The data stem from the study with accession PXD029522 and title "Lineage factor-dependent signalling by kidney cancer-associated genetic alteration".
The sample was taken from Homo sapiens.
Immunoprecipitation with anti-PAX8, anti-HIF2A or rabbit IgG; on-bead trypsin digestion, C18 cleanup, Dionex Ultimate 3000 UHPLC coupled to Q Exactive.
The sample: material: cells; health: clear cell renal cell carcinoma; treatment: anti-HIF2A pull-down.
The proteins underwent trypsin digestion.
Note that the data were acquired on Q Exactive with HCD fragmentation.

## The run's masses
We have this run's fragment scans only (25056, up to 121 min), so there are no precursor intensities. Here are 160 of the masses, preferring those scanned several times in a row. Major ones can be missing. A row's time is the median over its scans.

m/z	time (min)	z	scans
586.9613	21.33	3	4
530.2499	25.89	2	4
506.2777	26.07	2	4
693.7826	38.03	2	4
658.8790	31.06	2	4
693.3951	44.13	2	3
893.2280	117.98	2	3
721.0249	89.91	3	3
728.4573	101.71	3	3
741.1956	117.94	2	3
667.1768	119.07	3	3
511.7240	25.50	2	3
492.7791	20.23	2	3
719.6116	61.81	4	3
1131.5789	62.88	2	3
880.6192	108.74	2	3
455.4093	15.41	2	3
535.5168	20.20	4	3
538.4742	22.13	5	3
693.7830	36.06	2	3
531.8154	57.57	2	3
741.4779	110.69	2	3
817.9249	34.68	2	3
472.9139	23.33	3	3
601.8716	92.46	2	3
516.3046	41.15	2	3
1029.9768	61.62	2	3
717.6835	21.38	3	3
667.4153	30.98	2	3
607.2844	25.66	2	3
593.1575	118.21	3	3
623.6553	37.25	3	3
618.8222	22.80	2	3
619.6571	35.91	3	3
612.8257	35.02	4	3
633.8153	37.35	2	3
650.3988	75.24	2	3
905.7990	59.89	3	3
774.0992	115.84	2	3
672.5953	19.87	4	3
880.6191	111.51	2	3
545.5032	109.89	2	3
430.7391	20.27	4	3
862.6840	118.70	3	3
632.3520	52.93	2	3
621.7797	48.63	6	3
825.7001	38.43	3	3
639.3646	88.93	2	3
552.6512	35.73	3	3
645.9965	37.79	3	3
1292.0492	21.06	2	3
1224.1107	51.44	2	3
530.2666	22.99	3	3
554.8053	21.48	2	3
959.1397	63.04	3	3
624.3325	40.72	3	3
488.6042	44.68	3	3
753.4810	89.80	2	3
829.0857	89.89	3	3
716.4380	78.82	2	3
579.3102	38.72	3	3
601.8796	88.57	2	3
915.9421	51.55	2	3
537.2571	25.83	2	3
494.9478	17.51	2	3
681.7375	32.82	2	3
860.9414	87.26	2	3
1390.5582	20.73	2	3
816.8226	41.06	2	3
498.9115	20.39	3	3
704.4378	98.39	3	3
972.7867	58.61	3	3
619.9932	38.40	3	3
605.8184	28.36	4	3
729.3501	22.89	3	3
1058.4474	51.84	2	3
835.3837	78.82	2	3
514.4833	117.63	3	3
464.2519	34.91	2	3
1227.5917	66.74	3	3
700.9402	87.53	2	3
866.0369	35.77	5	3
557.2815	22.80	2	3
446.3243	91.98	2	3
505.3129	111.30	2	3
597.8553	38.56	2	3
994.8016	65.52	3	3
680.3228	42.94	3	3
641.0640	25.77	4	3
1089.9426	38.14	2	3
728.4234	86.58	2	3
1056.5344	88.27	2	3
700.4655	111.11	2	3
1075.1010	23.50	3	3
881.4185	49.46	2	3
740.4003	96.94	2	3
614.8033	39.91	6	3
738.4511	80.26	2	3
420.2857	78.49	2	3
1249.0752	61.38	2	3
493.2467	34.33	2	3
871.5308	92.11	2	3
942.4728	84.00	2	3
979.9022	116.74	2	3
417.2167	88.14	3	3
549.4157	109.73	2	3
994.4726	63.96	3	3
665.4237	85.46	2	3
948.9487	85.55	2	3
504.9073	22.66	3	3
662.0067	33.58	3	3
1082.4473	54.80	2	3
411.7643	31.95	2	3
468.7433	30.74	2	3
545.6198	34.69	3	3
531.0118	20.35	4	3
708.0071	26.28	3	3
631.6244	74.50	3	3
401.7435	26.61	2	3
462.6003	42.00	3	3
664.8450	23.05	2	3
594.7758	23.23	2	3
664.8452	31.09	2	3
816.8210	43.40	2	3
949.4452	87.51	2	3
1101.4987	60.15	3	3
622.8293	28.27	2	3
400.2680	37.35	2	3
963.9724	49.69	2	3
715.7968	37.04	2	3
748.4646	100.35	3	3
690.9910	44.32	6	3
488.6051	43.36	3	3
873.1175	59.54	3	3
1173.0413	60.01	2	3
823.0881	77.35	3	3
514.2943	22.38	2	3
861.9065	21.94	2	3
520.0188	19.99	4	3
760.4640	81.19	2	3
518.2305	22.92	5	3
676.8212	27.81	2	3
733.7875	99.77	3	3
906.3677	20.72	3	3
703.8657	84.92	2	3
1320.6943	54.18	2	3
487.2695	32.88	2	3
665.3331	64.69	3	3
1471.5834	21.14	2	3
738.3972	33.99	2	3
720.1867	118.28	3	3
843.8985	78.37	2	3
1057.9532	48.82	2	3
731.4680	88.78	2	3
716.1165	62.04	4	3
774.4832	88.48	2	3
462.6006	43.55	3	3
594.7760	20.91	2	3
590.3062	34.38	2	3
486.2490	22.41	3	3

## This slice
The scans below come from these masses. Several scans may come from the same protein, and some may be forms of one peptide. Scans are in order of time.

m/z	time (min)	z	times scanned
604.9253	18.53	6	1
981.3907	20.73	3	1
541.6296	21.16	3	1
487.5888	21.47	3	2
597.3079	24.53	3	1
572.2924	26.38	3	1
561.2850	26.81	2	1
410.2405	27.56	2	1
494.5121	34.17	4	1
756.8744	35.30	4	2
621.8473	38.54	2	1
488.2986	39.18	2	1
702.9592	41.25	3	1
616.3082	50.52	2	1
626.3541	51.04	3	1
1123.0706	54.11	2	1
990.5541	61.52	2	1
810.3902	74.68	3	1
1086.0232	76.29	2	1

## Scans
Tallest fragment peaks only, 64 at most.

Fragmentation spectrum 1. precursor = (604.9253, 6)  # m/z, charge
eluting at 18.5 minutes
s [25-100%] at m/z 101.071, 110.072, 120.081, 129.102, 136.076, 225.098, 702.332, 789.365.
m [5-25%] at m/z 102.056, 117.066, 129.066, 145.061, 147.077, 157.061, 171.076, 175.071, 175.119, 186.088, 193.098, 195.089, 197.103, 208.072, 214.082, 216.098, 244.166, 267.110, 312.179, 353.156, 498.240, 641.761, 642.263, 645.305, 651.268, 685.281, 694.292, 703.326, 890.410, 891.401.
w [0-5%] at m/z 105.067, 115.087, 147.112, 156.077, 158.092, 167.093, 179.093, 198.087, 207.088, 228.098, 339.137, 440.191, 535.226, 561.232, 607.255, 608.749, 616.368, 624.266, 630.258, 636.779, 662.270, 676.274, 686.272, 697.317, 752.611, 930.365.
Sequence: SHQSSYGQHGSGSSQSSGYGQHGSSSGQTSGFGQ(deam)HR (0.85)
Annotation: imm. Q 101.071 | imm. H 110.072 | internal GS-CO 117.066 | imm. F 120.081 | imm. Y 136.076 | internal GS 145.061 | internal SS-CO 147.077 | internal SS-H2O 157.061 | y1-NH3 158.092 | internal HG-CO 167.093 | internal SS 175.071 | y1 175.119 | internal GQ 186.088 | internal HG 195.089 | a2 197.103 | internal QS-H2O 198.087 | b2-H2O 207.088 | internal QS 216.098 | b2 225.098 | internal Q(deam)H 267.110 | y2 312.179 | b3 353.156 | b4 440.191 | y4 498.240 | b10++ 535.226 | b12++ 607.255 | b13-H2O++ 641.761 | b13-NH3++ 642.263 | y5 645.305 | b14-H2O++ 685.281 | b14++ 694.292 | y14++ 697.317 | y6 702.332 | y7 789.365 | y8 890.410

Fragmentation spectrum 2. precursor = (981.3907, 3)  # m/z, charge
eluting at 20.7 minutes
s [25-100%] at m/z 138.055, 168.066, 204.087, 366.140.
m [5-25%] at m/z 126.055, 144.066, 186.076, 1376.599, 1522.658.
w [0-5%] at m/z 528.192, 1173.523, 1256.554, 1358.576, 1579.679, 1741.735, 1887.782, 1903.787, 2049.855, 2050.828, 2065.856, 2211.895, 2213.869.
Sequence: unassigned

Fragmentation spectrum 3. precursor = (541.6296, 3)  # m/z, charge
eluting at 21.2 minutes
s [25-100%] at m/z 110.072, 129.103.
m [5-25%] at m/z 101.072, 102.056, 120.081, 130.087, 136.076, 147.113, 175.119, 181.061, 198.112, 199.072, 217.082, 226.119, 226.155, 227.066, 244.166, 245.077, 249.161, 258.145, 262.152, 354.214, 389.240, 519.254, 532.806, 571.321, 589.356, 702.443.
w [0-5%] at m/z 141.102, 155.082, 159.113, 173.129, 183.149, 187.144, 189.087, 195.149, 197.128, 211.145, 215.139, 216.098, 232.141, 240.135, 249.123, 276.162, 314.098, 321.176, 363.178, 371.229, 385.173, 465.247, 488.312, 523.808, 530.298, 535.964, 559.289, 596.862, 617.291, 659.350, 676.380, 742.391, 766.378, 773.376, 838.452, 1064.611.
Sequence: EDSVKPGAHLTVK(glut)K (0.90)
Annotation: a1 102.056 | imm. H 110.072 | y1-H2O 129.103 | y1-NH3 130.087 | y1 147.113 | a2 217.082 | internal PGA 226.119 | b2-H2O 227.066 | b2 245.077 | b3-H2O 314.098 | internal KPGA 354.214 | internal PGAH 363.178 | y2-H2O 371.229 | y2 389.240 | y3 488.312 | y9-H2O++ 523.808 | y9++ 532.806 | b11-H2O++ 559.289 | y4 589.356 | y10++ 596.862 | y5 702.443 | b8-H2O 766.378 | y9 1064.611

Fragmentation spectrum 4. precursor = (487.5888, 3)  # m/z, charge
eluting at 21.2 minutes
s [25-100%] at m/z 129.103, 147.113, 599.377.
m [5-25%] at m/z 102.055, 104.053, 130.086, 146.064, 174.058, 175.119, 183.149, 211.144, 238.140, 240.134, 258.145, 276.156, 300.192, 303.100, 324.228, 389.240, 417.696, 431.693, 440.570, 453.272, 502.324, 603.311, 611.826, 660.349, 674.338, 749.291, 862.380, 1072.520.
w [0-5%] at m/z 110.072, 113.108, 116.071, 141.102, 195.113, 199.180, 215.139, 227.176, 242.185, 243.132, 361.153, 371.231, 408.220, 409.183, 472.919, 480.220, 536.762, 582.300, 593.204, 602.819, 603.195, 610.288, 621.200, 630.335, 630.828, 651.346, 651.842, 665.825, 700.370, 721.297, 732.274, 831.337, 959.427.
Sequence: LEFPLDEDLELK (0.85)
Annotation: imm. E 102.055 | y1-H2O 129.103 | y1-NH3 130.086 | y1 147.113 | a2 215.139 | y2-H2O 242.185 | b2 243.132 | y3-H2O 371.231 | y3 389.240 | y4 502.324 | y11-NH3++ 665.825 | y11++ 674.338 | b8 959.427 | b9 1072.520

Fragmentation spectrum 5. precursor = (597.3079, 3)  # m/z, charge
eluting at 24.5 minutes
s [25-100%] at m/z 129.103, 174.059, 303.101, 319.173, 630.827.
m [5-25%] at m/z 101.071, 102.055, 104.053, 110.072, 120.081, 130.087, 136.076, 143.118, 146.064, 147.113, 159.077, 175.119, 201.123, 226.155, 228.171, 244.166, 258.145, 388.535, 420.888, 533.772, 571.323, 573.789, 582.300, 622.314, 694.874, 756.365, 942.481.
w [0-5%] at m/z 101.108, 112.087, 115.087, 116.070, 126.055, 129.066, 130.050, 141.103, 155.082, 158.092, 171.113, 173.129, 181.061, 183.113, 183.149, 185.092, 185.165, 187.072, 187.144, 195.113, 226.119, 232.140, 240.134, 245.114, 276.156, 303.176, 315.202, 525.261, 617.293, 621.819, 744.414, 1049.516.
Sequence: (ac)-MEVKPPPGRPQPDSGR (0.99)
Annotation: imm. Q 101.071 | imm. K 101.108 | imm. E 102.055 | imm. M 104.053 | imm. R-NH3 112.087 | a1 146.064 | internal PG 155.082 | y1-NH3 158.092 | b1 174.059 | y1 175.119 | internal PP 195.113 | internal PQ 226.119 | internal KP 226.155 | internal VK 228.171 | y2 232.140 | b2 303.101 | y3 319.173 | y10-NH3++ 525.261 | y10++ 533.772 | y11-NH3++ 573.789 | y11++ 582.300 | b11-NH3++ 621.819 | y12-NH3++ 622.314 | y12++ 630.827 | y13++ 694.874 | y14++ 744.414 | y7 756.365 | y10-NH3 1049.516

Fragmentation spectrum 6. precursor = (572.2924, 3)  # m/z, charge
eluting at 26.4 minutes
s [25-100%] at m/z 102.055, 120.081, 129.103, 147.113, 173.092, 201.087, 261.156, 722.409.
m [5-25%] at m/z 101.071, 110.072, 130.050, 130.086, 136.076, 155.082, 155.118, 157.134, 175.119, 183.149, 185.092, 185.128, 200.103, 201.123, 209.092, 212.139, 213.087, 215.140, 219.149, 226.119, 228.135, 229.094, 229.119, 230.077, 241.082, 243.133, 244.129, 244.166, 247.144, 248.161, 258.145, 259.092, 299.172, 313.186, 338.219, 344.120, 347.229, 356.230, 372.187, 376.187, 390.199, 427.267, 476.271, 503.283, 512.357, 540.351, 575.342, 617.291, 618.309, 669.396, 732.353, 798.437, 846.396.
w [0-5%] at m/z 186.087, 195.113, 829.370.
Sequence: KVQALEEANNDLENK (0.99)
Annotation: imm. Q 101.071 | imm. E 102.055 | y1-H2O 129.103 | y1-NH3 130.086 | y1 147.113 | y2-NH3 244.129 | y2 261.156 | internal VQA 299.172 | internal QAL 313.186 | b3-H2O 338.219 | internal NND 344.120 | b3 356.230 | y3-H2O 372.187 | y3 390.199 | b4 427.267 | y4 503.283 | a5 512.357 | b5 540.351 | y5 618.309 | b6 669.396 | y6 732.353 | b7 798.437 | y7-NH3 829.370 | y7 846.396

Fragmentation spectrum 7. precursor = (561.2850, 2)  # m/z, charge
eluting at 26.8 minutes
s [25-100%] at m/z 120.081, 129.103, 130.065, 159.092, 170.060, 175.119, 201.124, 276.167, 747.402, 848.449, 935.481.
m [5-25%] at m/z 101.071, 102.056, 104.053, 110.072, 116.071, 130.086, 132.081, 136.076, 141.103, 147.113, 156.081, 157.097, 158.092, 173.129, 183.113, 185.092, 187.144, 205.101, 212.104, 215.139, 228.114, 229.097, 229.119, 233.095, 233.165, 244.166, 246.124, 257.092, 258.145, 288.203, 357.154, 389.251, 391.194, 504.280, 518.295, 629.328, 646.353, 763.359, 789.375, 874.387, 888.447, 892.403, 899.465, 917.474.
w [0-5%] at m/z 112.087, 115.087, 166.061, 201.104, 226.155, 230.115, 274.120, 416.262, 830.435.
Sequence: WSTTQETLR (0.99)
Annotation: imm. Q 101.071 | imm. E 102.056 | imm. R-NH3 112.087 | y1-NH3 158.092 | imm. W 159.092 | y1 175.119 | a2 246.124 | b2 274.120 | y2 288.203 | b3-H2O 357.154 | y3 389.251 | y4 518.295 | y5-NH3 629.328 | y5 646.353 | y6 747.402 | y7-H2O 830.435 | y7 848.449 | y8-H2O 917.474 | y8 935.481

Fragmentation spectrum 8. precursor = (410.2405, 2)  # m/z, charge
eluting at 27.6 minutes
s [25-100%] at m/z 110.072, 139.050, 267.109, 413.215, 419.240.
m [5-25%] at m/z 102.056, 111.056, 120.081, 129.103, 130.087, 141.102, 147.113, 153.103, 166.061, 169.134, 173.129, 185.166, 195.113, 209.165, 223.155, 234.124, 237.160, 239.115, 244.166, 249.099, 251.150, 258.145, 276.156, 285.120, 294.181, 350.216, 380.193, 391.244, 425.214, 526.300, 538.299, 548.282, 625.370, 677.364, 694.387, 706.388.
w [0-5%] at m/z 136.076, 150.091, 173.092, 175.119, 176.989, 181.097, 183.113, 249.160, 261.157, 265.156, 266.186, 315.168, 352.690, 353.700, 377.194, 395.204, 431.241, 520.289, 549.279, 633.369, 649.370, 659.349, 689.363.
Sequence: LSVEMIK (0.55)
Annotation: imm. E 102.056 | y1-NH3 130.087 | y1 147.113 | a2 173.129 | b2-H2O 183.113 | y6++ 353.700 | y3 391.244 | y4 520.289 | y6-NH3 689.363 | y6 706.388

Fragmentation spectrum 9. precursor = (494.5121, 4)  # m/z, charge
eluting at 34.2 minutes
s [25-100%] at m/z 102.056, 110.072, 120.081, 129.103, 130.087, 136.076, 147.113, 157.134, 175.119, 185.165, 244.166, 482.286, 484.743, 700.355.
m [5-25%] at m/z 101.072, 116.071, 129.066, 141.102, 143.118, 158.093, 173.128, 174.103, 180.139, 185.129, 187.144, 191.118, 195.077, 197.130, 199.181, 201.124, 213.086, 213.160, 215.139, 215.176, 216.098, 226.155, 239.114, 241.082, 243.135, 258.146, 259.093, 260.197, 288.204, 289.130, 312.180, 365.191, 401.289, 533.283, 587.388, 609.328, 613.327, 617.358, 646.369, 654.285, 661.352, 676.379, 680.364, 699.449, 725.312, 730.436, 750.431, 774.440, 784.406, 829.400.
Sequence: LNHPALLASTQESMGLHR (0.99)
Annotation: imm. Q 101.072 | imm. E 102.056 | imm. H 110.072 | y1-NH3 158.093 | y1 175.119 | y2 312.180 | b3 365.191 | y4 482.286 | b5 533.283 | y5 613.327 | b6 646.369 | y6 700.355 | y7 829.400

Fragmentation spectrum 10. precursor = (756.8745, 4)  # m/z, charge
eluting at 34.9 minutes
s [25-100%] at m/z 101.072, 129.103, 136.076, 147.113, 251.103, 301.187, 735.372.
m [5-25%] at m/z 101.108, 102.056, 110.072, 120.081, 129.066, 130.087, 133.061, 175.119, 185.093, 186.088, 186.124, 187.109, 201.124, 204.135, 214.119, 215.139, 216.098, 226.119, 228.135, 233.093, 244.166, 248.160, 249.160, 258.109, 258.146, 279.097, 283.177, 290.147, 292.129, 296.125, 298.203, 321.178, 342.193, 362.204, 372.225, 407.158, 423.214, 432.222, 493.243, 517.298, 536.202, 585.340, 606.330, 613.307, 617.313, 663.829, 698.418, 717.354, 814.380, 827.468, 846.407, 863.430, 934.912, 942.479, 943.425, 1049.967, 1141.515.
Sequence: KNHKEEMSQLTGQN(deam)SGDVNVEINVAPGK (0.75); alternatively KNHKEEMSQLTGQ(deam)NSGDVNVEINVAPGK (0.10)
These differ only in where the modification sits.
Annotation (first sequence): imm. Q 101.072 | a1 101.108 | imm. E 102.056 | imm. H 110.072 | y1-H2O 129.103 | y1-NH3 130.087 | y1 147.113 | y2-H2O 186.124 | y2-NH3 187.109 | y2 204.135 | b2-NH3 226.119 | y3-H2O 283.177 | y3 301.187 | y4 372.225 | y6 585.340 | b10++ 613.307 | b11++ 663.829 | y7 698.418 | y8 827.468 | b17-NH3++ 934.912 | b17++ 943.425 | b19++ 1049.967

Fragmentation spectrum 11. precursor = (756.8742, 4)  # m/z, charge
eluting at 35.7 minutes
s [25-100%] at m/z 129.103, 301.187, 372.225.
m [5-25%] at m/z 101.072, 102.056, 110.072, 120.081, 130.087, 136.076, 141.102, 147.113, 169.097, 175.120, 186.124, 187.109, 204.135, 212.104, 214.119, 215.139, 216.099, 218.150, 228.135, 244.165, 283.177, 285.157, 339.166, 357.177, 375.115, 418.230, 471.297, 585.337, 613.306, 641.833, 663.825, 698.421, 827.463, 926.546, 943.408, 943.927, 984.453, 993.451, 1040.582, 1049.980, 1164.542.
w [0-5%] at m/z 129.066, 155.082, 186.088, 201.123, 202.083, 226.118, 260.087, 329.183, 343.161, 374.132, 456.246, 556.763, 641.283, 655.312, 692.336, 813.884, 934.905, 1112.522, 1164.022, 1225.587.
Sequence: KNHKEEMSQLTGQN(deam)SGDVNVEINVAPGK (0.85); alternatively KNHKEEMSQLTGQ(deam)NSGDVNVEINVAPGK (0.15)
These differ only in where the modification sits.
Annotation (first sequence): imm. Q 101.072 | imm. E 102.056 | imm. H 110.072 | y1-H2O 129.103 | y1-NH3 130.087 | internal AP-CO 141.102 | y1 147.113 | internal PG 155.082 | internal AP 169.097 | internal GQ 186.088 | y2-H2O 186.124 | y2-NH3 187.109 | y2 204.135 | internal VN 214.119 | internal LT 215.139 | internal SQ 216.099 | b2-NH3 226.118 | internal IN 228.135 | internal N(deam)SG 260.087 | y3-H2O 283.177 | internal NVA 285.157 | y3 301.187 | internal SQL 329.183 | internal EIN-H2O 339.166 | internal NVE 343.161 | internal EIN 357.177 | y4 372.225 | internal N(deam)SGD 375.115 | internal NVEI 456.246 | y5 471.297 | b9++ 556.763 | y6 585.337 | b10++ 613.306 | b11-NH3++ 655.312 | b11++ 663.825 | b12++ 692.336 | y7 698.421 | b14++ 813.884 | y8 827.463 | b17-NH3++ 934.905 | b8 984.453 | y10 1040.582 | b19++ 1049.980 | b9 1112.522 | b21++ 1164.022 | b10 1225.587

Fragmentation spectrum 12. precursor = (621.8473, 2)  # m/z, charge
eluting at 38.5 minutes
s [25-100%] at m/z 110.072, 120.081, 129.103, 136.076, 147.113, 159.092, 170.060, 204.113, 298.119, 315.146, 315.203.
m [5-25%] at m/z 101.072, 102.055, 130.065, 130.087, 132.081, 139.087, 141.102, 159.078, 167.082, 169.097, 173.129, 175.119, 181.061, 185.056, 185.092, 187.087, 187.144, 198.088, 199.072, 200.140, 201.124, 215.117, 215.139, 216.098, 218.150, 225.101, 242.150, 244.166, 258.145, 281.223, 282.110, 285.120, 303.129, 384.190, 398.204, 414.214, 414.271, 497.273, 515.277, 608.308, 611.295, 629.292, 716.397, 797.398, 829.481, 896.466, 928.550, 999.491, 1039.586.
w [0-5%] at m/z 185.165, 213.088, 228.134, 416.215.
Sequence: WQVLSNTVPAK (0.99)
Annotation: imm. Q 101.072 | y1-H2O 129.103 | y1-NH3 130.087 | internal PA-CO 141.102 | y1 147.113 | imm. W 159.092 | internal PA 169.097 | internal NT-H2O 198.088 | y2-H2O 200.140 | y2-NH3 201.124 | internal NT 216.098 | y2 218.150 | internal QV 228.134 | internal SNT-H2O 285.120 | b2-NH3 298.119 | internal SNT 303.129 | b2 315.146 | y3 315.203 | b3 414.214 | y4 414.271 | internal LSNT 416.215 | y7 716.397 | y8 829.481 | y9 928.550 | y10-NH3 1039.586

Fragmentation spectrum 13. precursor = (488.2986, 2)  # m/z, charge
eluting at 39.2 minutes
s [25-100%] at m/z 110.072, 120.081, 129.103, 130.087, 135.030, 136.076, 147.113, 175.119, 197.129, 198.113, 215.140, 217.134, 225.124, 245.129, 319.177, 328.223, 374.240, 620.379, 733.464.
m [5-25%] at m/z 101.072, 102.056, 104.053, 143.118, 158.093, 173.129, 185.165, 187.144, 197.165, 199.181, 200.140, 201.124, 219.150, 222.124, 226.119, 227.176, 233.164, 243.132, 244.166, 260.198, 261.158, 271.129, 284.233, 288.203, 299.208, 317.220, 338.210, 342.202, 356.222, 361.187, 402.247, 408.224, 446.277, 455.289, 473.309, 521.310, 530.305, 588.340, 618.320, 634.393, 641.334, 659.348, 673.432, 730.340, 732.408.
Sequence: ELLVIFNK (0.99)
Annotation: a1 102.056 | imm. F 120.081 | y1-H2O 129.103 | y1-NH3 130.087 | y1 147.113 | a2 215.140 | b2-H2O 225.124 | b2 243.132 | y2 261.158 | a3 328.223 | b3-H2O 338.210 | b3 356.222 | y3 408.224 | b4 455.289 | y4 521.310 | y5 620.379 | y6 733.464

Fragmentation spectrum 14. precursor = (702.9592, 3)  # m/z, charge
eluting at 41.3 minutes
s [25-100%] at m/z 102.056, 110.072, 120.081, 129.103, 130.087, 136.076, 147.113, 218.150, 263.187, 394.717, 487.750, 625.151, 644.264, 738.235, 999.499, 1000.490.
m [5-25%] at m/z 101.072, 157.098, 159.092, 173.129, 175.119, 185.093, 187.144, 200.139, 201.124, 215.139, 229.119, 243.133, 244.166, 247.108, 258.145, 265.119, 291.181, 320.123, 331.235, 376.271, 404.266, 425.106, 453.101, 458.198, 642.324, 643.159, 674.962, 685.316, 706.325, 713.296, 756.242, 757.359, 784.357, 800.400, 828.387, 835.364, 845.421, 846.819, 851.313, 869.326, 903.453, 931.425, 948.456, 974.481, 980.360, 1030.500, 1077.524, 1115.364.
Sequence: none found

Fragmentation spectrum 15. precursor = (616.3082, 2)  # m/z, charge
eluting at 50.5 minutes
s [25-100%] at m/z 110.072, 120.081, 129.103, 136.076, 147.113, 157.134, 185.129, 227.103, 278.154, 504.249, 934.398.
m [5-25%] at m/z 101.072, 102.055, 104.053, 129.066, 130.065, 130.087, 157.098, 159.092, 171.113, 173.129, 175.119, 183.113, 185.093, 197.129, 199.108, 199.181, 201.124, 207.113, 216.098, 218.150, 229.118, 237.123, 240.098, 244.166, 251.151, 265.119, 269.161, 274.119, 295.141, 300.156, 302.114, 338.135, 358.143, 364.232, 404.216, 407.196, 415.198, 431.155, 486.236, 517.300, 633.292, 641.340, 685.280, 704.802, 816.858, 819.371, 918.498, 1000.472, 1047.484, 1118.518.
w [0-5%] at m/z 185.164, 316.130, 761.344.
Sequence: IAIDWEPEMK (0.99)
Annotation: imm. E 102.055 | imm. M 104.053 | y1-H2O 129.103 | y1-NH3 130.087 | y1 147.113 | a2 157.134 | imm. W 159.092 | b2 185.129 | internal EP-CO 199.108 | internal ID-CO 201.124 | internal EP 227.103 | internal ID 229.118 | internal DW-CO 274.119 | y2 278.154 | internal AID 300.156 | internal DW 302.114 | internal WE 316.130 | internal PEM 358.143 | y3 407.196 | internal IDW 415.198 | internal DWE 431.155 | y4-H2O 486.236 | y4 504.249 | y5 633.292 | y6 819.371 | y7 934.398 | y8 1047.484 | y9 1118.518

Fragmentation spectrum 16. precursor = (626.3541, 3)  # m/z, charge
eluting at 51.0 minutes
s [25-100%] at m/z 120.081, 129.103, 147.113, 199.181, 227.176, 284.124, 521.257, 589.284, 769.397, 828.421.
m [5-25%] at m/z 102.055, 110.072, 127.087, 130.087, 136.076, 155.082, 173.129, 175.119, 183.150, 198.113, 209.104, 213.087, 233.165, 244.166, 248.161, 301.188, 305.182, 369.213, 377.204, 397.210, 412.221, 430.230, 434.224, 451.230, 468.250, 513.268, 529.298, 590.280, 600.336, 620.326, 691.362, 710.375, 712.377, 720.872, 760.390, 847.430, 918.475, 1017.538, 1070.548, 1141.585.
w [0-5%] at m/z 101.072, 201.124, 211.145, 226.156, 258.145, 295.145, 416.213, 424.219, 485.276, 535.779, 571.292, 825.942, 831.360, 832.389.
Sequence: LLLPGELAK(glut)HAVSEGTK (0.90)
Annotation: imm. E 102.055 | imm. H 110.072 | internal PG-CO 127.087 | y1-H2O 129.103 | y1-NH3 130.087 | y1 147.113 | internal PG 155.082 | internal LP-CO 183.150 | a2 199.181 | y4-NH3++ 209.104 | internal LP 211.145 | b2 227.176 | y2 248.161 | internal AVS 258.145 | internal PGE 284.124 | y3 305.182 | internal LPGE 397.210 | y4-H2O 416.213 | y4 434.224 | internal AK(glut)H 451.230 | y14+++ 513.268 | y5 521.257 | y9++ 535.779 | y10++ 571.292 | y6 620.326 | y7 691.362 | internal PGELAK(glut) 710.375 | y13++ 720.872 | y14-H2O++ 760.390 | y14++ 769.397 | y15++ 825.942 | y8 828.421 | y9 1070.548 | y10 1141.585

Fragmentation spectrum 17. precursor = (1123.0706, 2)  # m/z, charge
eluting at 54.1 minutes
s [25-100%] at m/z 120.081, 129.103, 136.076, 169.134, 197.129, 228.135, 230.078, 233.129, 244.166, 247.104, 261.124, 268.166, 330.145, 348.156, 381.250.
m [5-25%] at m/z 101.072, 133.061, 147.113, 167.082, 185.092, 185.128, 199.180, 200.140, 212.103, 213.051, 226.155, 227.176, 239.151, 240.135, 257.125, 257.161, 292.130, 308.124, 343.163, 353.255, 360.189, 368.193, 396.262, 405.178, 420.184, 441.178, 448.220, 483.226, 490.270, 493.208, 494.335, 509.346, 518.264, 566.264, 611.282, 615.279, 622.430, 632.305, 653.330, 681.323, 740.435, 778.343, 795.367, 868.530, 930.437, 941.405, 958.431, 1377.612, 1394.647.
Sequence: YPSYGLNYYQQKPVALINN (0.99)
Annotation: imm. Q 101.072 | y1 133.061 | imm. Y 136.076 | y2-NH3 230.078 | a2 233.129 | y2 247.104 | b2 261.124 | internal PVA 268.166 | internal SYG 308.124 | b3-H2O 330.145 | y3-NH3 343.163 | b3 348.156 | y3 360.189 | internal PVAL 381.250 | internal KPVA 396.262 | internal PSYG 405.178 | internal NYY 441.178 | internal YGLN 448.220 | b4-H2O 493.208 | internal PVALI 494.335 | internal PSYGL 518.264 | internal PSYGLN 632.305 | a6 653.330 | b6 681.323 | y7 740.435 | b7-NH3 778.343 | b7 795.367 | y8 868.530 | a8 930.437 | b8-NH3 941.405 | b8 958.431 | b11 1377.612

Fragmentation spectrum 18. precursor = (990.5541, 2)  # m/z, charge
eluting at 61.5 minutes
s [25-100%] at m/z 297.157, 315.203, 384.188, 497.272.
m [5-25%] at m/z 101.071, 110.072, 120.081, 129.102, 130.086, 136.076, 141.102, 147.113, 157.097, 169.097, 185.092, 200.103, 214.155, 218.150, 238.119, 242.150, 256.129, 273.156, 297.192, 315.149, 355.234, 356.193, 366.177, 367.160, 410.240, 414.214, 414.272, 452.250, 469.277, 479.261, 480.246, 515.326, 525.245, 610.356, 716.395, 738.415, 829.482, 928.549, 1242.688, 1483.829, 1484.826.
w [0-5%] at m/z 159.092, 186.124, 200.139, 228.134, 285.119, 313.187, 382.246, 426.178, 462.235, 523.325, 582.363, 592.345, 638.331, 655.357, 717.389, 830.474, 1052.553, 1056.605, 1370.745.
Relative to scan 12, this peptide measures about 737.41 Da heavier. Shared peaks include that scan's y1, y2, y3, y4, y7, y8 and y9. Moved by the same mass: scan 12's b2 to 1052.553 (b9 here).
Sequence: SPAQILQWQVLSNTVPAK (0.99)
Annotation: imm. Q 101.071 | y1-H2O 129.102 | y1-NH3 130.086 | internal PA-CO 141.102 | y1 147.113 | a2 157.097 | imm. W 159.092 | internal PA 169.097 | b2 185.092 | internal AQ 200.103 | y2-H2O 200.139 | internal QI-CO 214.155 | y2 218.150 | a3 228.134 | b3-H2O 238.119 | internal QI 242.150 | b3 256.129 | internal PAQ 297.157 | y3-H2O 297.192 | internal AQI 313.187 | y3 315.203 | internal QIL 355.234 | a4 356.193 | b4-H2O 366.177 | b4-NH3 367.160 | b4 384.188 | internal PAQI 410.240 | internal WQV 414.214 | y4 414.272 | a5 469.277 | b5-H2O 479.261 | b5-NH3 480.246 | b5 497.272 | internal PAQIL 523.325 | a6 582.363 | b6-H2O 592.345 | b6 610.356 | y7 716.395 | b7 738.415 | y8 829.482 | y9 928.549 | b9 1052.553 | y10 1056.605 | y11 1242.688 | y12 1370.745 | y13 1483.829 | y13 13C 1484.826

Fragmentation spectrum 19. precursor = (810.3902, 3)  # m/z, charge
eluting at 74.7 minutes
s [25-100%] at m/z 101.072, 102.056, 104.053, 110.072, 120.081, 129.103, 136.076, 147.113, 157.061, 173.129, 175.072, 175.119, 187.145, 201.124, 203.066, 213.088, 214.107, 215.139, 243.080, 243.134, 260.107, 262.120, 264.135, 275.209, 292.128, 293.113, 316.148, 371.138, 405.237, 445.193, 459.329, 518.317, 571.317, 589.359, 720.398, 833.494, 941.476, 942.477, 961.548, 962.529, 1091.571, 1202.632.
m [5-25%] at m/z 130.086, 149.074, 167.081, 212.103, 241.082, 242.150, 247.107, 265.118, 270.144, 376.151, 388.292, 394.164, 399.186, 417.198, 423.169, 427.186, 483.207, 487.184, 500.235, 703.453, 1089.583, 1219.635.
Sequence: unknown

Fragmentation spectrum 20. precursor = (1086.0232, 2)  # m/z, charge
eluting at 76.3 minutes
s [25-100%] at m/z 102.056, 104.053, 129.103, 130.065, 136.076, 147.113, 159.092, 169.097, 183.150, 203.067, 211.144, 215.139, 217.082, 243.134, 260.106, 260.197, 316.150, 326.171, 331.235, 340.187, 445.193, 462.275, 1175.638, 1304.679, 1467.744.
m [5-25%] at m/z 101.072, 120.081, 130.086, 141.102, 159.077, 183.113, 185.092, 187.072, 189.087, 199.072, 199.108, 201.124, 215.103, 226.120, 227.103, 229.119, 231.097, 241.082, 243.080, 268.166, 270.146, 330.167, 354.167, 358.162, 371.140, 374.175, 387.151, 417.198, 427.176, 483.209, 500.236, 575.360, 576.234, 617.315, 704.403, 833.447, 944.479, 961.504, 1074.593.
Sequence: SDLEMQYETLQEELMALK (0.99)
Annotation: imm. Q 101.072 | imm. E 102.056 | imm. M 104.053 | y1-H2O 129.103 | y1-NH3 130.086 | imm. Y 136.076 | y1 147.113 | b2 203.067 | y2 260.197 | b3 316.150 | y3 331.235 | internal DLE 358.162 | internal LEM 374.175 | internal QEE 387.151 | a4 417.198 | b4 445.193 | y4 462.275 | internal LQEE 500.236 | y5 575.360 | b5 576.234 | y6 704.403 | y7 833.447 | y8-NH3 944.479 | y8 961.504 | y9 1074.593 | y10 1175.638 | y11 1304.679 | y12 1467.744

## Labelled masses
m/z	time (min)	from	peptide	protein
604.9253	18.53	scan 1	SHQSSYGQHGSGSSQSSGYGQHGSSSGQTSGFGQ(deam)HR	FLG2, a contaminant
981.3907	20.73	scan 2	not assigned	-
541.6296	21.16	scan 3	EDSVKPGAHLTVK(glut)K	HNRNPA3
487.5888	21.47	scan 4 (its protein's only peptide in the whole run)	LEFPLDEDLELK	ZBTB12 (rests on one peptide)
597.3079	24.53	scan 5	(ac)-MEVKPPPGRPQPDSGR	HNRNPA3
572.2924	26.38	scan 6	KVQALEEANNDLENK	KRT9 (or a close relative), a contaminant
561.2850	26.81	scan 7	WSTTQETLR	DAZAP1
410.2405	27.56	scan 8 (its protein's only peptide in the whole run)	LSVEMIK (uncertain)	SYT16, if the peptide is right (rests on one peptide)
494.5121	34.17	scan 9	LNHPALLASTQESMGLHR	PLEKHG2
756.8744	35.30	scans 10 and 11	KNHKEEMSQLTGQN(deam)SGDVNVEINVAPGK (site uncertain)	KRT9 (or a close relative), a contaminant
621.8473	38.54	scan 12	WQVLSNTVPAK	CSN3 of Bos taurus, a contaminant
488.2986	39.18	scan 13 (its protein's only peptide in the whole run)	ELLVIFNK	LYAR (rests on one peptide)
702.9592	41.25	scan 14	not assigned	-
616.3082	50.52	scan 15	IAIDWEPEMK	USP11
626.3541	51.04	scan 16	LLLPGELAK(glut)HAVSEGTK	H2BC5 (or a close relative)
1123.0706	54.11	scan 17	YPSYGLNYYQQKPVALINN	CSN3 of Bos taurus, a contaminant
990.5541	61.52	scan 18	SPAQILQWQVLSNTVPAK	CSN3 of Bos taurus, a contaminant
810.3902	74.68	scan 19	not assigned	-
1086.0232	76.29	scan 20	SDLEMQYETLQEELMALK	KRT9 (or a close relative), a contaminant

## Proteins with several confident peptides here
- Scans 3 and 5: 2 peptides of Heterogeneous nuclear ribonucleoprotein A3 (HNRNPA3, P51991). These scans cover residues 1-16 and 114-127 of its 378 residues.
- Scans 6, 10, 11 and 20: 3 peptides of Keratin, type I cytoskeletal 9 (KRT9, P35527), a common contaminant. These scans cover residues 170-184 and 272-317 of its 623 residues.
- Scans 12, 17 and 18: 3 peptides of Kappa-casein (CSN3, P02668, Bos taurus), a common contaminant. These scans cover residues 56-74 and 90-107 of its 190 residues.